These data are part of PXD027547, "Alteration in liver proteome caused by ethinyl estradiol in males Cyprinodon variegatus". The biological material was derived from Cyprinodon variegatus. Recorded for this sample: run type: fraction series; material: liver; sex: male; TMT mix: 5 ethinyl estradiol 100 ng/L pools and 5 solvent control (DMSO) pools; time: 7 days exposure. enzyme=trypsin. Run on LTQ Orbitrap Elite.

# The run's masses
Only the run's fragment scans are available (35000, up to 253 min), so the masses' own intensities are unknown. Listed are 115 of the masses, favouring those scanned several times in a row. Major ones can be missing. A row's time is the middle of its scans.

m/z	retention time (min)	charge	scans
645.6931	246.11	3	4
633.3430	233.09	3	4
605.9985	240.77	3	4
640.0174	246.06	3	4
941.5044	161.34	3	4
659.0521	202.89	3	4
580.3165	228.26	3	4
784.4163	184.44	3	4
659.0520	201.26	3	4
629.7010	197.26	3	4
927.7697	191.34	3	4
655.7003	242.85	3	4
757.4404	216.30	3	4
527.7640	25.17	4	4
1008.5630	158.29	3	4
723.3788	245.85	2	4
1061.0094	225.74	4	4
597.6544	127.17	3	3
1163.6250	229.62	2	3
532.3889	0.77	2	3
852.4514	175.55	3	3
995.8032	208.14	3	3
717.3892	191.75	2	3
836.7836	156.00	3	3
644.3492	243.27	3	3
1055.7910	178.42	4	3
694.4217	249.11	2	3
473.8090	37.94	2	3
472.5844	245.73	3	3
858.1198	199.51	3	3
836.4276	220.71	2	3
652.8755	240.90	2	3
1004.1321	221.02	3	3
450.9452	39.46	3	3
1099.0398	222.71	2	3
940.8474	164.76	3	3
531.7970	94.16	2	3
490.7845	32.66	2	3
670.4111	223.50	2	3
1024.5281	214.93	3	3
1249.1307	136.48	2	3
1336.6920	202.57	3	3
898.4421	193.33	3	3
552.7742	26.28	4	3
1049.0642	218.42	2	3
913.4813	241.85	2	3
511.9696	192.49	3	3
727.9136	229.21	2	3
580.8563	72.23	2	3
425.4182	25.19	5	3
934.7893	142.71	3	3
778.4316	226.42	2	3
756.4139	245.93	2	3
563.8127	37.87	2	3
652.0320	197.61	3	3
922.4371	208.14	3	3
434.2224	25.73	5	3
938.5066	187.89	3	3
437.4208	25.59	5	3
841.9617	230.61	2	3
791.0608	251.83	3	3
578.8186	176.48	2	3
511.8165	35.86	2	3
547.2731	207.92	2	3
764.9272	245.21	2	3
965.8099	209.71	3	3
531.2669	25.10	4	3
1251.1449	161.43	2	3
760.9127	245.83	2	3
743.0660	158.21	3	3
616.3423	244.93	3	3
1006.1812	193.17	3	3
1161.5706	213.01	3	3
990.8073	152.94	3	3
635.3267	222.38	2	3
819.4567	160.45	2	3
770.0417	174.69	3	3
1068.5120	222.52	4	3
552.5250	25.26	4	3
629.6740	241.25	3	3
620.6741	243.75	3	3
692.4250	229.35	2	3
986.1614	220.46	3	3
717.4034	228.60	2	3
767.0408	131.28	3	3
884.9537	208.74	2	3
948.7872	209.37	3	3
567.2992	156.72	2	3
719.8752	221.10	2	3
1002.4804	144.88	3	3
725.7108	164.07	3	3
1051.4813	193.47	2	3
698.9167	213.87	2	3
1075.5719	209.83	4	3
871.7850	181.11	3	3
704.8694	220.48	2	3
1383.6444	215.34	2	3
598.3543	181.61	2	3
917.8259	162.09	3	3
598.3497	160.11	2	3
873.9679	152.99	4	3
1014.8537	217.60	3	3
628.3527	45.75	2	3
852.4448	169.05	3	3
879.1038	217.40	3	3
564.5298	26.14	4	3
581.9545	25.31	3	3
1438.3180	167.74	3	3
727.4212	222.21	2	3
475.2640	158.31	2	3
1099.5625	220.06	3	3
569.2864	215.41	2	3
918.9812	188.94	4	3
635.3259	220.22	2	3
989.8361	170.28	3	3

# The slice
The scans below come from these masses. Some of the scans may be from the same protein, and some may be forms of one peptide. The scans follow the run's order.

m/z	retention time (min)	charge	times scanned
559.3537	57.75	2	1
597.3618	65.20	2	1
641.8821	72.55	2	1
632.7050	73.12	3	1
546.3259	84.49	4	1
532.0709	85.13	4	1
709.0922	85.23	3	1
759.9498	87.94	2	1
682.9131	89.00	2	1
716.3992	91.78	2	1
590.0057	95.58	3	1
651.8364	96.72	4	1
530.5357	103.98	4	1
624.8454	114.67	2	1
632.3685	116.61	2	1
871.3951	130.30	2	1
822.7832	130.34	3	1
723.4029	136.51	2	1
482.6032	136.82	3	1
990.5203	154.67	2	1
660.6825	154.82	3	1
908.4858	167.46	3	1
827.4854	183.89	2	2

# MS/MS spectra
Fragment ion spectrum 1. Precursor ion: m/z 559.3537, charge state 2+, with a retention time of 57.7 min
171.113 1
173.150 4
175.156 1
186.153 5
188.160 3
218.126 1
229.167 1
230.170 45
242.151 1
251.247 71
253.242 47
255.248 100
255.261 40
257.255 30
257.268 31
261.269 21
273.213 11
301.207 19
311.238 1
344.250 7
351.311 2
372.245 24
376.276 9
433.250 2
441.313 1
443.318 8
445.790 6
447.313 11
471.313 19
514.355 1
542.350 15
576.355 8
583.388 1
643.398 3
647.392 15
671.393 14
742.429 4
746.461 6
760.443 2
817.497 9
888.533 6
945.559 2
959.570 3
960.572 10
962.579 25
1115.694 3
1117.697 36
Fragment annotation: 230.170 cleaved tag; 242.151 int. AVA; 273.213 a1; 301.207 b1; 344.250 a2; 372.245 b2; 376.276 y1; 443.318 a3; 447.313 y2; 471.313 b3; 514.355 a4; 542.350 b4; 576.355 y3; 643.398 a5; 647.392 y4; 671.393 b5; 742.429 b6; 746.461 y5; 817.497 y6; 1117.697 precursor
Proposed peptide: [TMT6plex]-AAVAEAK[TMT6plex], 99%

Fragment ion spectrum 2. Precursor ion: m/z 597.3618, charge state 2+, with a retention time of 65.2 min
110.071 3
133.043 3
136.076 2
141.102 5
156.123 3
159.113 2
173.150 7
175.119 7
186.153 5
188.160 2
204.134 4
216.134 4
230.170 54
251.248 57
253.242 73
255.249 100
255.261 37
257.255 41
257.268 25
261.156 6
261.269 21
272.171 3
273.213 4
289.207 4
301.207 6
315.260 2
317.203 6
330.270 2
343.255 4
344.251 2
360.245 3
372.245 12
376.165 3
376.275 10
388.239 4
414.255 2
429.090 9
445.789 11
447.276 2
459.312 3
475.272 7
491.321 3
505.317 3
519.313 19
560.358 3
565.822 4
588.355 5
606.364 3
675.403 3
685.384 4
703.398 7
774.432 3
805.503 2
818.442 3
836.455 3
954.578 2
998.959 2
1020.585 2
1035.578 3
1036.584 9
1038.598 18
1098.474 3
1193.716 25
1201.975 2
Fragment annotation: 230.170 cleaved tag; 289.207 a1; 317.203 b1; 360.245 a2; 376.275 y1; 388.239 b2; 447.276 a3; 475.272 b3; 505.317 y2; 560.358 a4; 588.355 b4; 606.364 y3; 818.442 b6; 1193.716 precursor
Proposed peptide: [TMT6plex]-SASLTEK[TMT6plex], 65%

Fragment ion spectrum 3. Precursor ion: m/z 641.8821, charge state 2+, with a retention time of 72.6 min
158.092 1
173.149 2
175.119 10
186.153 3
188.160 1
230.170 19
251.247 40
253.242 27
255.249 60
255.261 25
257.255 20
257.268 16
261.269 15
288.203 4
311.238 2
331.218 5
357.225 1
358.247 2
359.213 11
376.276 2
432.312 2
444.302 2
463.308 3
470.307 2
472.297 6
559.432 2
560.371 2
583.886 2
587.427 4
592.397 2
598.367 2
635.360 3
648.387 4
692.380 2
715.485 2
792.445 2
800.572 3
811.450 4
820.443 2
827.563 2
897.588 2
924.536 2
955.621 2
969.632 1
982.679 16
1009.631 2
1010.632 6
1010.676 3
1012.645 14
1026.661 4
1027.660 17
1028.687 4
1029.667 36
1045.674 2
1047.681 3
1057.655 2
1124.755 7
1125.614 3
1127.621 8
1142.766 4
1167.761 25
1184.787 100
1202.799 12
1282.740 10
Fragment annotation: 230.170 cleaved tag; 331.218 a1; 359.213 b1; 376.276 y1; 444.302 a2; 463.308 y2; 472.297 b2; 635.360 b3; 648.387 y4; 692.380 b4; 792.445 a5; 811.450 y5; 820.443 b5; 924.536 y6; 1282.740 precursor
Proposed peptide: [TMT6plex]-ELYGQSK[TMT6plex], 80%

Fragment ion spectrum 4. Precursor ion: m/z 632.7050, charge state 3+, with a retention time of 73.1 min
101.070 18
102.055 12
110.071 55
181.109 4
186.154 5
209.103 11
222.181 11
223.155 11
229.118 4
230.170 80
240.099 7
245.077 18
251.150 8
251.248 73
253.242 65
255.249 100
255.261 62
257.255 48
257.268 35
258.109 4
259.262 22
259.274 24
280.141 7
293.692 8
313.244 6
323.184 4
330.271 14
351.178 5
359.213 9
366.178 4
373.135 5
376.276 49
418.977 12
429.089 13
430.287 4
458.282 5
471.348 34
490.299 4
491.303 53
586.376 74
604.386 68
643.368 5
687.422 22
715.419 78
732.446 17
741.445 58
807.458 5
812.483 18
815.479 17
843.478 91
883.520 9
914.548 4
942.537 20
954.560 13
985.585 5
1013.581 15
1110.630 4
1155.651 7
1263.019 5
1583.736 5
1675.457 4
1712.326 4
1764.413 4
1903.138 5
Fragment annotation: 101.070 imm. Q; 102.055 imm. E; 110.071 imm. H; 181.109 int. AH-28; 209.103 int. AH; 223.155 int. HL-28; 229.118 int. LD; 230.170 cleaved tag; 240.099 int. EQ-18; 245.077 int. DE; 251.150 int. HL; 258.109 int. EQ; 280.141 int. AAH; 293.692 b3^2+; 330.271 a1; 351.178 int. AAAH; 366.178 int. HLD; 373.135 int. DEQ; 376.276 y1; 471.348 b2; 491.303 y2; 586.376 b3; 604.386 y3; 687.422 a4; 715.419 b4; 741.445 y4; 812.483 y5; 815.479 a5; 843.478 b5; 883.520 y6; 914.548 a6; 942.537 b6; 954.560 y7; 985.585 a7; 1013.581 b7; 1155.651 b9
Proposed peptide: K[TMT6plex]LDEQVAAAHLDK[TMT6plex], 99%

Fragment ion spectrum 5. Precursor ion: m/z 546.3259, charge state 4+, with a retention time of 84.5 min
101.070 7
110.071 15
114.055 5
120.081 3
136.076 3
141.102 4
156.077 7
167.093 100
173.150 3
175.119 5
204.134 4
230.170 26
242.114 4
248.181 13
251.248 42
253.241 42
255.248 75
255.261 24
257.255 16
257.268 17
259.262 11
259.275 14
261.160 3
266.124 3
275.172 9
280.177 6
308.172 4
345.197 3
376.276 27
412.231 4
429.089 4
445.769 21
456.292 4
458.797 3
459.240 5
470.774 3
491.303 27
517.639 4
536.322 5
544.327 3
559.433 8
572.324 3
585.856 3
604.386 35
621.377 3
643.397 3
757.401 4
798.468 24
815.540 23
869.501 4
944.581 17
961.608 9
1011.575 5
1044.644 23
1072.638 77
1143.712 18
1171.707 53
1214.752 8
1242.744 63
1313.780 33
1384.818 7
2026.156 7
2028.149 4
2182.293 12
Against scan 4, the neutral mass is about 286.18 Da heavier. The peaks in common include scan 4's y1, y2 and y3.
Fragment annotation: 101.070 imm. Q; 110.071 imm. H; 230.170 cleaved tag; 266.124 int. AH[Carbamidomethyl]; 280.177 int. H[Carbamidomethyl]L-28; 308.172 int. H[Carbamidomethyl]L; 376.276 y1; 470.774 y6^2+; 491.303 y2; 559.433 a1; 604.386 y3; 798.468 y4; 815.540 b3; 869.501 y5; 944.581 b4; 1011.575 y7; 1044.644 a5; 1072.638 b5; 1143.712 a6; 1171.707 b6; 1214.752 a7; 1242.744 b7; 1313.780 b8; 1384.818 b9
Proposed peptide: [TMT6plex]-K[TMT6plex]LDEQVAAAH[Carbamidomethyl]LDK[TMT6plex], 90%

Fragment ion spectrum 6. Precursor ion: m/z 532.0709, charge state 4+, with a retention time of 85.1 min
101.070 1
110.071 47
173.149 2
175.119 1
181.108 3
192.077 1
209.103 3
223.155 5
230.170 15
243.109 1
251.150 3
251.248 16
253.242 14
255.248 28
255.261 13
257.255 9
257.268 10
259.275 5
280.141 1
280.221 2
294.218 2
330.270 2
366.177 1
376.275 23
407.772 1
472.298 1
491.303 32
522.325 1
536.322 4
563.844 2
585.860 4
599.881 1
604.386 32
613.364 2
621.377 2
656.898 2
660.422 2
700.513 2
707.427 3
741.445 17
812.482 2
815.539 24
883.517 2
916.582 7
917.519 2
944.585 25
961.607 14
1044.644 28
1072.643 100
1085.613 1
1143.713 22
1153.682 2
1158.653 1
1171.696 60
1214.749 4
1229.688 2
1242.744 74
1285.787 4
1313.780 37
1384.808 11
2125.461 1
Against scan 5, the neutral mass is about 57.02 Da lighter. Shared peaks include scan 5's b4, b5, b7, b8, b9, y1, y2 and y3. Shifted by that mass: that scan's y4 to 741.445, y5 to 812.482.
Fragment annotation: 101.070 imm. Q; 110.071 imm. H; 181.108 int. AH-28; 209.103 int. AH; 223.155 int. HL-28; 230.170 cleaved tag; 251.150 int. HL; 280.141 int. AAH; 294.218 b1^2+; 366.177 int. HLD; 376.275 y1; 491.303 y2; 604.386 y3; 613.364 b7-17^2+; 700.513 b2; 741.445 y4; 812.482 y5; 815.539 b3; 883.517 y6; 916.582 a4; 944.585 b4; 1044.644 a5; 1072.643 b5; 1214.749 a7; 1242.744 b7; 1285.787 a8; 1313.780 b8; 1384.808 b9
Proposed peptide: [TMT6plex]-K[TMT6plex]LDEQVAAAHLDK[TMT6plex], 99%

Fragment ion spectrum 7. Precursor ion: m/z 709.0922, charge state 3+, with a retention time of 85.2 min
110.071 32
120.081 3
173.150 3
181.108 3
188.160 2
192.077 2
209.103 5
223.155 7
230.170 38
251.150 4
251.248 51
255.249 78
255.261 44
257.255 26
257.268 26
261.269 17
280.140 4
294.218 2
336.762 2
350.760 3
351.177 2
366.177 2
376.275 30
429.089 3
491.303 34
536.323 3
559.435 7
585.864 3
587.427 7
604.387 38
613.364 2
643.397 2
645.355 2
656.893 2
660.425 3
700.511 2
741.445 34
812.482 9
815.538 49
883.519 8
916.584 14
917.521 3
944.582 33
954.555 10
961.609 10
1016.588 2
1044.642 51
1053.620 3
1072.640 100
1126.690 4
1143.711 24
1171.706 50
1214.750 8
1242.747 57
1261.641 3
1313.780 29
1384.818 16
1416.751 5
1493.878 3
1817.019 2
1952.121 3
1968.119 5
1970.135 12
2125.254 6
The same neutral mass as scan 6, at another charge and at about the same time. The peaks in common include that scan's b8, b9, y1, y2, y3, y4, y5 and y6.
Fragment annotation: 110.071 imm. H; 181.108 int. AH-28; 209.103 int. AH; 223.155 int. HL-28; 230.170 cleaved tag; 251.150 int. HL; 280.140 int. AAH; 294.218 b1^2+; 350.760 b2^2+; 351.177 int. AAAH; 366.177 int. HLD; 376.275 y1; 491.303 y2; 559.435 a1; 587.427 b1; 604.387 y3; 613.364 b7-17^2+; 700.511 b2; 741.445 y4; 812.482 y5; 815.538 b3; 883.519 y6; 916.584 a4; 944.582 b4; 954.555 y7; 1044.642 a5; 1053.620 y8; 1072.640 b5; 1143.711 a6; 1171.706 b6; 1214.750 a7; 1242.747 b7; 1313.780 b8; 1384.818 b9; 2125.254 precursor
Proposed peptide: [TMT6plex]-K[TMT6plex]LDEQVAAAHLDK[TMT6plex], 99%

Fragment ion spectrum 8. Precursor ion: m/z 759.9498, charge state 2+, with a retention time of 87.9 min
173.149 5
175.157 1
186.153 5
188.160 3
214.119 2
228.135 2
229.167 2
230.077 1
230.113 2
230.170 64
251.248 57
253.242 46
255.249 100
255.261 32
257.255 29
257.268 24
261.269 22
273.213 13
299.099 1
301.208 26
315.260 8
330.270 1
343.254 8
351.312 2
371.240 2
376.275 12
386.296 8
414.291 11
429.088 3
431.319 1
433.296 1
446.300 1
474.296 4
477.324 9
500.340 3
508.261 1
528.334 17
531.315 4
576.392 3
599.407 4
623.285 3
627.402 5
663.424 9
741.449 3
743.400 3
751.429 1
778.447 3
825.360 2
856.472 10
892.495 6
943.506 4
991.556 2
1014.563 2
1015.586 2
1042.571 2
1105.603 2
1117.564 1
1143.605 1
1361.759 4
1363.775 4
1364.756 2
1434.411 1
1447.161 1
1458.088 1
Fragment annotation: 230.170 cleaved tag; 273.213 a1; 301.208 b1; 376.275 y1; 386.296 a2; 414.291 b2; 477.324 y2; 500.340 a3; 528.334 b3; 576.392 y3; 599.407 a4; 627.402 b4; 663.424 y4; 741.449 b5; 751.429 precursor-17^2+; 778.447 y5; 856.472 b6; 892.495 y6; 943.506 b7; 991.556 y7; 1042.571 b8; 1105.603 y8
Proposed peptide: [TMT6plex]-AINVNDSVTK[TMT6plex], 99%

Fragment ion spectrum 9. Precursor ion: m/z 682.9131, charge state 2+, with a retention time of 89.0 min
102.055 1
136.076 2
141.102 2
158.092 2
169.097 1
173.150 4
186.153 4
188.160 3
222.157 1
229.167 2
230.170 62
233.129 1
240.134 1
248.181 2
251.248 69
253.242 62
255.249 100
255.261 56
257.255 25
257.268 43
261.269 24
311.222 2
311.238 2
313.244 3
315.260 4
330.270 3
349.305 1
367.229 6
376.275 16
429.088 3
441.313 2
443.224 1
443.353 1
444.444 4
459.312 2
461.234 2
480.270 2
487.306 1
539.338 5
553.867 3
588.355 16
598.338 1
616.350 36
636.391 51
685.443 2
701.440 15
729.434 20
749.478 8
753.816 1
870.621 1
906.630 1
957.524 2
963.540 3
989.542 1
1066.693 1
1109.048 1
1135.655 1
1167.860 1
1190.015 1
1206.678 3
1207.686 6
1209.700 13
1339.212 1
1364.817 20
Fragment annotation: 102.055 a1; 136.076 imm. Y; 230.170 cleaved tag; 376.275 y1; 539.338 y2; 553.867 y5^2+; 588.355 a3; 598.338 b3-18; 616.350 b3; 636.391 y3; 701.440 a4; 729.434 b4; 749.478 y4; 989.542 b6; 1364.817 precursor
Proposed peptide: [Acetyl]-SEK[TMT6plex]LPYK[TMT6plex], 98%

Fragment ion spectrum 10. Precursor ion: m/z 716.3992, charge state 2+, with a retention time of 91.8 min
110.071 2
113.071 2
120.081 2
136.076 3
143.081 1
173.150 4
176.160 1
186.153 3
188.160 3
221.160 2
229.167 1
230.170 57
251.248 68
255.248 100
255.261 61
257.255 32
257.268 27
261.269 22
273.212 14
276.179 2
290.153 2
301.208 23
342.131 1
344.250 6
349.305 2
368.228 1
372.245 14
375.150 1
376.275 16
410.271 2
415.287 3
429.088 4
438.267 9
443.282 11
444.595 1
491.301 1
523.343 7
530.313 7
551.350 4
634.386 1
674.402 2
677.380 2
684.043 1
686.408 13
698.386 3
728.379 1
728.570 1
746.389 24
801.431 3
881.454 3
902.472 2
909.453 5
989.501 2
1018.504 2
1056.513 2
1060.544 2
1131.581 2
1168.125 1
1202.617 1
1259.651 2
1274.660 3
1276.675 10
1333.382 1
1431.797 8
Fragment annotation: 120.081 imm. F; 136.076 imm. Y; 230.170 cleaved tag; 273.212 a1; 301.208 b1; 344.250 a2; 372.245 b2; 375.150 int. ASTD; 376.275 y1; 415.287 a3; 443.282 b3; 523.343 y2; 530.313 b4; 686.408 y3; 728.379 b6-18; 746.389 b6; 801.431 y4; 881.454 a7; 902.472 y5; 909.453 b7; 989.501 y6; 1056.513 b8; 1060.544 y7; 1131.581 y8
Proposed peptide: [TMT6plex]-AAASTDYFK[TMT6plex], 99%

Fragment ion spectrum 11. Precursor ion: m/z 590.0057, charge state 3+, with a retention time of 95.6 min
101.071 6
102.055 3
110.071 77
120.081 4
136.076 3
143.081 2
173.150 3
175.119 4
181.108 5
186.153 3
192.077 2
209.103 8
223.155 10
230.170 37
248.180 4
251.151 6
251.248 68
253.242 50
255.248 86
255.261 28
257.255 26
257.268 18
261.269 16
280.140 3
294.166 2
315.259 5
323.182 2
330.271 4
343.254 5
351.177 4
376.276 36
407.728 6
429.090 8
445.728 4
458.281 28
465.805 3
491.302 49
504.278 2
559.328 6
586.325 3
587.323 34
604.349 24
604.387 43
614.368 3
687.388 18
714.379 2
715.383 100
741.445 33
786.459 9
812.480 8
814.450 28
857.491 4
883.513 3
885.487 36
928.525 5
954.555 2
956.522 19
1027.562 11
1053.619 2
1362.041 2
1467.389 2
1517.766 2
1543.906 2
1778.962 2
Compared with scan 4, this peptide measures about 128.10 Da lighter. Recurring here: scan 4's y1, y2, y3, y4, y5, y6 and y7. Moved by the same mass: that scan's b2 to 343.254 (b1 here), b3 to 458.281 (b2 here), b4 to 587.323 (b3 here), b5 to 715.383 (b4 here), b6 to 814.450 (b5 here).
Fragment annotation: 101.071 imm. Q; 102.055 imm. E; 110.071 imm. H; 143.081 int. AA; 181.108 int. AH-28; 209.103 int. AH; 223.155 int. HL-28; 230.170 cleaved tag; 251.151 int. HL; 280.140 int. AAH; 315.259 a1; 343.254 b1; 351.177 int. AAAH; 376.276 y1; 458.281 b2; 491.302 y2; 559.328 a3; 587.323 b3; 604.387 y3; 687.388 a4; 715.383 b4; 741.445 y4; 786.459 a5; 812.480 y5; 814.450 b5; 857.491 a6; 883.513 y6; 885.487 b6; 928.525 a7; 954.555 y7; 956.522 b7; 1027.562 b8; 1053.619 y8
Proposed peptide: [TMT6plex]-LDEQVAAAHLDK[TMT6plex], 99%

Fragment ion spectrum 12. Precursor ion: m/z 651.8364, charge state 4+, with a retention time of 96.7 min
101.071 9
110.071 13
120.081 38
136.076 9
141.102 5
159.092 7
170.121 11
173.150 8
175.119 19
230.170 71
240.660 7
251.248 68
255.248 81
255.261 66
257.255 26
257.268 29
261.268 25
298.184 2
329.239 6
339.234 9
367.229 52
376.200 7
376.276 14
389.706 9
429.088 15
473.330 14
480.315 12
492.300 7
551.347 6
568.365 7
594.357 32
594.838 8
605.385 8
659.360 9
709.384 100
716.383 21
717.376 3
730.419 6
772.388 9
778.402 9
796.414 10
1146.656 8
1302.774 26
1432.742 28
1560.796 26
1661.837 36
Fragment annotation: 101.071 imm. Q; 110.071 imm. H; 120.081 imm. F; 159.092 imm. W; 175.119 y1; 230.170 cleaved tag; 240.660 b2^2+; 339.234 a1; 367.229 b1; 389.706 b5-18^2+; 480.315 b2; 594.357 b3; 594.838 y7^2+; 659.360 y8^2+; 709.384 b4; 716.383 y5; 772.388 y10-17^2+; 778.402 b5-18; 796.414 b5; 1432.742 y9; 1560.796 y10; 1661.837 y11
Proposed peptide: [TMT6plex]-HLNDSFTQDEK[TMT6plex]DWQQVR, 99%

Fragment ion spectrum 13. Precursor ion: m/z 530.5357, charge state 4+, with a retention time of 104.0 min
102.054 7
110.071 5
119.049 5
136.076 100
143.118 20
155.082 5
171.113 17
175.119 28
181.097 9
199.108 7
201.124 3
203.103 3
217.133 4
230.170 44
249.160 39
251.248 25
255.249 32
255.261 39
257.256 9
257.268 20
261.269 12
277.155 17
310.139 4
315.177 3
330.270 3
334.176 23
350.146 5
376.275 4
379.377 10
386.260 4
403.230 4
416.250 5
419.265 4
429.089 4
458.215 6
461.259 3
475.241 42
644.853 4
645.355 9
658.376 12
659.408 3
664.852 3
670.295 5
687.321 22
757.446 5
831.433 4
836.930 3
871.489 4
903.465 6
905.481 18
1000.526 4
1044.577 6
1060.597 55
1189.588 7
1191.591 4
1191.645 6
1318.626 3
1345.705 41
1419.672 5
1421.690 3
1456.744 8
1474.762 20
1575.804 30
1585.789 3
Fragment annotation: 102.054 imm. E; 110.071 imm. H; 136.076 imm. Y; 143.118 int. LG-28; 155.082 int. GP; 171.113 int. LG; 175.119 y1; 181.097 int. PT-18; 199.108 int. PT; 230.170 cleaved tag; 249.160 a2; 277.155 b2; 334.176 b3; 350.146 int. PDH; 458.215 y3-17; 475.241 y3; 644.853 y8^2+; 645.355 b6; 659.408 int. GPFK[TMT6plex]; 664.852 y9-17^2+; 670.295 y5-17; 687.321 y5; 836.930 y12^2+; 1044.577 y6; 1191.645 y7; 1456.744 y10-18; 1474.762 y10; 1575.804 y11
Proposed peptide: YLGLPTEGPFK[TMT6plex]PDHYR, 99%

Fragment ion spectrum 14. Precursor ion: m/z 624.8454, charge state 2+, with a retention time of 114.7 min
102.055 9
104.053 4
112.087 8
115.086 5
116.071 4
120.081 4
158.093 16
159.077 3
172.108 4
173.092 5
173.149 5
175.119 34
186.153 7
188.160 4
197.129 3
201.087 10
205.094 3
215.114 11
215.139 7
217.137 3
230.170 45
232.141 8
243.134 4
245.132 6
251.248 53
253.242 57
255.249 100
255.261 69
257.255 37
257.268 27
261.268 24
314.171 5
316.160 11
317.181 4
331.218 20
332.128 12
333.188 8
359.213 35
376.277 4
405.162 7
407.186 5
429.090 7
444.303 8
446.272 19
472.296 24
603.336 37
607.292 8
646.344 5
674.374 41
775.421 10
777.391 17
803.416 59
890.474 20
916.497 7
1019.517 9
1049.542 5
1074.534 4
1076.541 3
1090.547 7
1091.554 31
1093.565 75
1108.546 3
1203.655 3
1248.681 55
Fragment annotation: 102.055 imm. E; 104.053 imm. M; 112.087 imm. R-17; 158.093 y1-17; 175.119 y1; 215.114 y2-17; 230.170 cleaved tag; 232.141 y2; 314.171 int. AEL; 316.160 y3-17; 331.218 a1; 332.128 int. MAE; 333.188 y3; 359.213 b1; 444.303 a2; 446.272 y4; 472.296 b2; 603.336 b3; 674.374 b4; 775.421 a5; 777.391 y7; 803.416 b5; 890.474 y8; 916.497 b6; 1248.681 precursor
Proposed peptide: [TMT6plex]-EIMAELTGR, 99%

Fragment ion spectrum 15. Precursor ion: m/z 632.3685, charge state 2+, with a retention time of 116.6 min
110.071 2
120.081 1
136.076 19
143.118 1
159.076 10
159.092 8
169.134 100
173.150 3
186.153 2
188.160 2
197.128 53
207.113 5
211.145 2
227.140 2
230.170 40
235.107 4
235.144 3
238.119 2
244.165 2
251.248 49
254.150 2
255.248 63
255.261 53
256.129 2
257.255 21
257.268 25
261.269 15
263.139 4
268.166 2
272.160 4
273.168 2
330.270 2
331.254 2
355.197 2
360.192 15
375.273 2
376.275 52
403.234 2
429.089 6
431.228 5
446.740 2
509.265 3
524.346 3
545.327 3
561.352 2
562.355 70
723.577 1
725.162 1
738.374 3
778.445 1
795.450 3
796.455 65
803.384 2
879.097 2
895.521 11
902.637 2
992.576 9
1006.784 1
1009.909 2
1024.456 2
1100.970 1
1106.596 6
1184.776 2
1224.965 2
Fragment annotation: 136.076 imm. Y; 159.076 b2; 159.092 imm. W; 230.170 cleaved tag; 244.165 a3; 254.150 b3-18; 268.166 int. GIP; 272.160 b3; 360.192 int. PVY; 376.275 y1; 431.228 int. PVYA; 545.327 y2-17; 562.355 y2; 778.445 y4-18; 796.455 y4; 895.521 y5; 992.576 y6
Proposed peptide: TGIPVYAWK[TMT6plex], 99%

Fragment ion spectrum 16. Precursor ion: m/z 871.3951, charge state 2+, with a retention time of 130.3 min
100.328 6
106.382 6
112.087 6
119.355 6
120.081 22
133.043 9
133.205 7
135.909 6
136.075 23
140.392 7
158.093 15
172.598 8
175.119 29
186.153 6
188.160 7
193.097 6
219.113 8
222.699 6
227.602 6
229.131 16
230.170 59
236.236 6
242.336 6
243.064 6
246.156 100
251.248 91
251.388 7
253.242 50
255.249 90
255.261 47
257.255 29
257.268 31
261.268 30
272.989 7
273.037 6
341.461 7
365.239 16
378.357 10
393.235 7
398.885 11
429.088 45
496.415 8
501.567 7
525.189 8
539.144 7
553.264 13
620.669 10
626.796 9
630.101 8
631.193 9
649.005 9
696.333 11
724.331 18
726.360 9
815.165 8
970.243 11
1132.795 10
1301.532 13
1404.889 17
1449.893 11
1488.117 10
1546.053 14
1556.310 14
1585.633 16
Fragment annotation: 112.087 imm. R-17; 120.081 imm. F; 133.043 imm. C(cam); 136.075 imm. Y; 158.093 y1-17; 175.119 y1; 229.131 y2-17; 230.170 cleaved tag; 246.156 y2; 365.239 a1; 393.235 b1; 553.264 b2; 696.333 a4; 724.331 b4; 726.360 y6
Proposed peptide: [TMT6plex]-YC[Carbamidomethyl]GNYEAFFDAR, 99%

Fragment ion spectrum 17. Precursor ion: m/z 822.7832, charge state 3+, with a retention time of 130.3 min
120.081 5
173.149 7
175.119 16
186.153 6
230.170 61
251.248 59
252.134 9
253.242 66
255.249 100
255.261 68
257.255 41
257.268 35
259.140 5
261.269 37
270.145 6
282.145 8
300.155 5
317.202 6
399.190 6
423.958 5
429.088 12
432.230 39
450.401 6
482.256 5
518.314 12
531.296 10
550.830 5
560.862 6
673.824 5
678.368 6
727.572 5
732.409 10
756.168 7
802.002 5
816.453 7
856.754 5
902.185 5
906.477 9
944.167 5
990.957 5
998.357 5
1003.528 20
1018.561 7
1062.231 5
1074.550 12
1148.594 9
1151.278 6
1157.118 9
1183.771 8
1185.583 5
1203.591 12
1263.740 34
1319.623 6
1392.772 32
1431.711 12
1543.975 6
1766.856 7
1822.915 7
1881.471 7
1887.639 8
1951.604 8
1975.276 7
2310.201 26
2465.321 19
Fragment annotation: 120.081 imm. F; 175.119 y1; 230.170 cleaved tag; 252.134 int. PAT-18; 259.140 y2-17; 270.145 int. PAT; 317.202 b1; 399.190 int. PATE; 432.230 b2; 518.314 b5^2+; 531.296 b3; 678.368 b4; 732.409 b9^2+; 816.453 b11^2+; 906.477 y8; 1003.528 y9; 1074.550 y10; 1185.583 y11-18; 1203.591 y11; 1263.740 b7; 1392.772 b8; 1431.711 y13
Proposed peptide: [TMT6plex]-SDVFK[TMT6plex]LDEAPATEVVMTR, 99%

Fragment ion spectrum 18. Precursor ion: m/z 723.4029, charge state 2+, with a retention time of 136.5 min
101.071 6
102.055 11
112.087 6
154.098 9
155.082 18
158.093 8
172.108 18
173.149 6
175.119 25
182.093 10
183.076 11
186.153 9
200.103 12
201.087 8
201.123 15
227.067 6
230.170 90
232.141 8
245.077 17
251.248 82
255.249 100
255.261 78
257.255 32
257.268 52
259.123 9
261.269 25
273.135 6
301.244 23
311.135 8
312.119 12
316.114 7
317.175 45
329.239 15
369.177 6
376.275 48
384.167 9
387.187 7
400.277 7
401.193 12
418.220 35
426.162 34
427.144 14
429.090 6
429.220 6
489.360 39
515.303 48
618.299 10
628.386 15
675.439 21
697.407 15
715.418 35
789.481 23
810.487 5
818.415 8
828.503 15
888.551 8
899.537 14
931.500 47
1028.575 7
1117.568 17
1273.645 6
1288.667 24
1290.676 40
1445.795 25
Fragment annotation: 102.055 imm. E; 112.087 imm. R-17; 158.093 y1-17; 175.119 y1; 230.170 cleaved tag; 232.141 y2; 301.244 a1; 329.239 b1; 387.187 int. ADIS; 400.277 b2; 401.193 y3-17; 418.220 y3; 515.303 b3; 618.299 y5; 628.386 b4; 697.407 b5-18; 715.418 b5; 810.487 b6-18; 818.415 y7; 828.503 b6; 899.537 b7; 931.500 y8; 1028.575 b8; 1117.568 y10; 1445.795 precursor
Proposed peptide: [TMT6plex]-VADISLAEWGR, 99%

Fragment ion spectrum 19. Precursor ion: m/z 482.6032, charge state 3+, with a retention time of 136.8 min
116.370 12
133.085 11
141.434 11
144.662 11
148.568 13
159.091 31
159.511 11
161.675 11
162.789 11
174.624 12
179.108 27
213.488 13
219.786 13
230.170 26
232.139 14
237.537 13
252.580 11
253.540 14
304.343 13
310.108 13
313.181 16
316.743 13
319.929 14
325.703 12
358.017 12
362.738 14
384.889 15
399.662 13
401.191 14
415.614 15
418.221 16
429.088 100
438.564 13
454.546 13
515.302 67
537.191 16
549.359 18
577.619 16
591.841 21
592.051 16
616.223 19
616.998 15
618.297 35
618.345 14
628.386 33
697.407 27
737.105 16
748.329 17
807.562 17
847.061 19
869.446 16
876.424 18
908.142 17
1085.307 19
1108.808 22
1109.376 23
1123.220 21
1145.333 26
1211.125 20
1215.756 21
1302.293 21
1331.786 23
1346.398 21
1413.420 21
Same neutral mass as scan 18, in a different charge state and at about the same time. Recurring here: scan 18's b3, b4, y2, y3 and y5.
Fragment annotation: 159.091 imm. W; 230.170 cleaved tag; 232.139 y2; 401.191 y3-17; 418.221 y3; 515.302 b3; 618.297 y5; 628.386 b4; 697.407 b5-18
Proposed peptide: [TMT6plex]-VADISLAEWGR, 99%

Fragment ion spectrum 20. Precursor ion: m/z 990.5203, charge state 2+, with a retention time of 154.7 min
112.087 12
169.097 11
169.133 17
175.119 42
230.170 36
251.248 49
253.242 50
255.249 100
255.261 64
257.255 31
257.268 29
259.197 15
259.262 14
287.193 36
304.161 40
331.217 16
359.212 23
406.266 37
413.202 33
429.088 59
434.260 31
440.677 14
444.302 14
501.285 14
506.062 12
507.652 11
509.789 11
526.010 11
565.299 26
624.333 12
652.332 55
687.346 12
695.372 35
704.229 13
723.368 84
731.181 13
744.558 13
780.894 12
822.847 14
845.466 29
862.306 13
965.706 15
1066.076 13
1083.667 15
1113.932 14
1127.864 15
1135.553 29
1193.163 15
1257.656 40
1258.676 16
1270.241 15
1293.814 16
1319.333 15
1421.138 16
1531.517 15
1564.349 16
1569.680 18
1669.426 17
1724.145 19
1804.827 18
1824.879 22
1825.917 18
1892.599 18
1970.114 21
Fragment annotation: 112.087 imm. R-17; 175.119 y1; 230.170 cleaved tag; 259.197 a1; 287.193 b1; 304.161 y2; 406.266 a2; 413.202 int. PVTD; 434.260 b2; 565.299 b3; 624.333 a4; 652.332 b4; 695.372 a5; 723.368 b5; 845.466 y7; 1135.553 b9; 1257.656 y11
Proposed peptide: [TMT6plex]-GFMSAPVTDISVLEER, 99%

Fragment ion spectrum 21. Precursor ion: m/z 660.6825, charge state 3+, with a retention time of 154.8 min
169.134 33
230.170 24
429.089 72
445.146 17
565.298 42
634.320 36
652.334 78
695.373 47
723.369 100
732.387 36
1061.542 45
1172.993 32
The same neutral mass as scan 20, at another charge and at about the same time. Shared peaks include scan 20's b3, b4 and b5.
Fragment annotation: 230.170 cleaved tag; 565.298 b3; 634.320 b4-18; 652.334 b4; 695.373 a5; 723.369 b5; 732.387 y6; 1061.542 y9
Proposed peptide: [TMT6plex]-GFMSAPVTDISVLEER, 90%

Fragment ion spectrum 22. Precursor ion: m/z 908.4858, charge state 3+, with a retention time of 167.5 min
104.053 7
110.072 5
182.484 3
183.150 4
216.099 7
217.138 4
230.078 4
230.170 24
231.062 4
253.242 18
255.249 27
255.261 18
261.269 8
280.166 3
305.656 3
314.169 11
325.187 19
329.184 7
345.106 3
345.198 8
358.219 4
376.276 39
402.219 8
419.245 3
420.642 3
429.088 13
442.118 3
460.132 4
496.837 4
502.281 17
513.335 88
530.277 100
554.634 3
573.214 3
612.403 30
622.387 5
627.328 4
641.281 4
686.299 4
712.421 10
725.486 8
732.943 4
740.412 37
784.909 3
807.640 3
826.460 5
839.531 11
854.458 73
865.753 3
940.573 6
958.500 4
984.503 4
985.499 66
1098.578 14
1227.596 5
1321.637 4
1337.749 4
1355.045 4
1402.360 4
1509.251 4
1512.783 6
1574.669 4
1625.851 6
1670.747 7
Fragment annotation: 104.053 imm. M; 110.072 imm. H; 216.099 int. TN; 230.078 int. DGG; 230.170 cleaved tag; 231.062 int. DD; 325.187 int. PLN; 329.184 int. LTN; 345.106 int. DDGG; 345.198 b1; 358.219 int. MIL; 376.276 y1; 402.219 b2; 502.281 a3; 513.335 y2; 530.277 b3; 612.403 y3; 627.328 b4; 712.421 a5; 725.486 y4; 740.412 b5; 826.460 a6; 839.531 y5; 854.458 b6; 940.573 y6; 985.499 b7; 1098.578 b8; 1512.783 y12
Proposed peptide: [TMT6plex]-DGQPLNMILDDGGDLTNLVHK[TMT6plex], 99%

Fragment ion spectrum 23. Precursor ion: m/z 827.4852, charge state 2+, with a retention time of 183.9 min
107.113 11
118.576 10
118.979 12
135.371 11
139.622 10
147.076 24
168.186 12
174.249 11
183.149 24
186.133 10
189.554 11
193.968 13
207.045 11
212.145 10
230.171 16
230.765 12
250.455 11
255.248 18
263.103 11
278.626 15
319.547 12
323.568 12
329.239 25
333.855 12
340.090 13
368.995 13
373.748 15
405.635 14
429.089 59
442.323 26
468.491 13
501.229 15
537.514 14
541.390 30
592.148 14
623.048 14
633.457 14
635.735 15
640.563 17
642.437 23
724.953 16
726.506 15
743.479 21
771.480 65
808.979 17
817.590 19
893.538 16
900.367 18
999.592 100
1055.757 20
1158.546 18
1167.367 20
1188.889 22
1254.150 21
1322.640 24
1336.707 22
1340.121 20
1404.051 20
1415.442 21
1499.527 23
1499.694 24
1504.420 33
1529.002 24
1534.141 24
Fragment annotation: 147.076 y1; 230.171 cleaved tag; 329.239 b1; 442.323 b2; 541.390 b3; 642.437 b4; 771.480 b5; 999.592 b7
Proposed peptide: [TMT6plex]-VIVTEIDPINALQ, 99%

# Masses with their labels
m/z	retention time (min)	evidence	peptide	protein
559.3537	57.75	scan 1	[TMT6plex]-AAVAEAK[TMT6plex]	2-amino-3-ketobutyrate coenzyme A ligase, mitochondrial (A0A3Q2C8Y7)
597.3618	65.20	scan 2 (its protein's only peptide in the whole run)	[TMT6plex]-SASLTEK[TMT6plex] (uncertain)	Zgc:123010 (A0A3Q2E4K4), if the peptide is right (rests on one peptide)
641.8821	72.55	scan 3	[TMT6plex]-ELYGQSK[TMT6plex] (uncertain)	adenosylhomocysteinase (A0A3Q2DK66), if the peptide is right
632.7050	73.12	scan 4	K[TMT6plex]LDEQVAAAHLDK[TMT6plex]	adenosylhomocysteinase (A0A3Q2DK66)
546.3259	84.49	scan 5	[TMT6plex]-K[TMT6plex]LDEQVAAAH[Carbamidomethyl]LDK[TMT6plex]	adenosylhomocysteinase (A0A3Q2DK66)
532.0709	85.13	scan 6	[TMT6plex]-K[TMT6plex]LDEQVAAAHLDK[TMT6plex]	adenosylhomocysteinase (A0A3Q2DK66)
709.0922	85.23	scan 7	[TMT6plex]-K[TMT6plex]LDEQVAAAHLDK[TMT6plex]	adenosylhomocysteinase (A0A3Q2DK66)
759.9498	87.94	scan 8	[TMT6plex]-AINVNDSVTK[TMT6plex]	adenosylhomocysteinase (A0A3Q2DK66)
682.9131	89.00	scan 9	[Acetyl]-SEK[TMT6plex]LPYK[TMT6plex]	adenosylhomocysteinase (A0A3Q2DK66)
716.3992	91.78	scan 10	[TMT6plex]-AAASTDYFK[TMT6plex]	Pyruvate dehydrogenase E1 component subunit alpha (A0A3Q2EC07)
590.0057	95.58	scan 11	[TMT6plex]-LDEQVAAAHLDK[TMT6plex]	adenosylhomocysteinase (A0A3Q2DK66)
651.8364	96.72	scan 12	[TMT6plex]-HLNDSFTQDEK[TMT6plex]DWQQVR	Oxygen-dependent coproporphyrinogen-III oxidase, mitochondrial (A0A3Q2EG19)
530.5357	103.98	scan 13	YLGLPTEGPFK[TMT6plex]PDHYR	adenosylhomocysteinase (A0A3Q2DK66)
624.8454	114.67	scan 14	[TMT6plex]-EIMAELTGR	Pyruvate dehydrogenase E1 component subunit alpha (A0A3Q2EC07)
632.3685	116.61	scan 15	TGIPVYAWK[TMT6plex]	adenosylhomocysteinase (A0A3Q2DK66)
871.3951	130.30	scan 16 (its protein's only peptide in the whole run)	[TMT6plex]-YC[Carbamidomethyl]GNYEAFFDAR	SH3 domain-binding glutamic acid-rich-like protein (A0A3Q2DU45) (rests on one peptide)
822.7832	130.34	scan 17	[TMT6plex]-SDVFK[TMT6plex]LDEAPATEVVMTR	Pyruvate dehydrogenase E1 component subunit alpha (A0A3Q2EC07)
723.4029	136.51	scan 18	[TMT6plex]-VADISLAEWGR	adenosylhomocysteinase (A0A3Q2DK66)
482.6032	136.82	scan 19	[TMT6plex]-VADISLAEWGR	adenosylhomocysteinase (A0A3Q2DK66)
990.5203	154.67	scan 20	[TMT6plex]-GFMSAPVTDISVLEER	Oxygen-dependent coproporphyrinogen-III oxidase, mitochondrial (A0A3Q2EG19)
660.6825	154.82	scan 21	[TMT6plex]-GFMSAPVTDISVLEER	Oxygen-dependent coproporphyrinogen-III oxidase, mitochondrial (A0A3Q2EG19)
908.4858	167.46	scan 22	[TMT6plex]-DGQPLNMILDDGGDLTNLVHK[TMT6plex]	adenosylhomocysteinase (A0A3Q2DK66)
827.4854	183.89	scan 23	[TMT6plex]-VIVTEIDPINALQ	adenosylhomocysteinase (A0A3Q2DK66)

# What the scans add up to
- Scans 4, 5, 6, 7, 8, 9, 11, 13, 15, 18, 19, 22 and 23: 9 peptides of adenosylhomocysteinase (A0A3Q2DK66). These scans cover residues 2-19, 95-103, 122-142, 178-187, 240-252, 390-402 and 417-432 of its 433 residues. Scan 3 may belong here too.
- Scans 10, 14 and 17: 3 peptides of Pyruvate dehydrogenase E1 component subunit alpha (A0A3Q2EC07). These scans cover residues 41-58, 133-141 and 236-244 of its 394 residues.
- Scans 12, 20 and 21: 2 peptides of Oxygen-dependent coproporphyrinogen-III oxidase, mitochondrial (A0A3Q2EG19). These scans cover residues 119-134 and 361-377 of its 442 residues.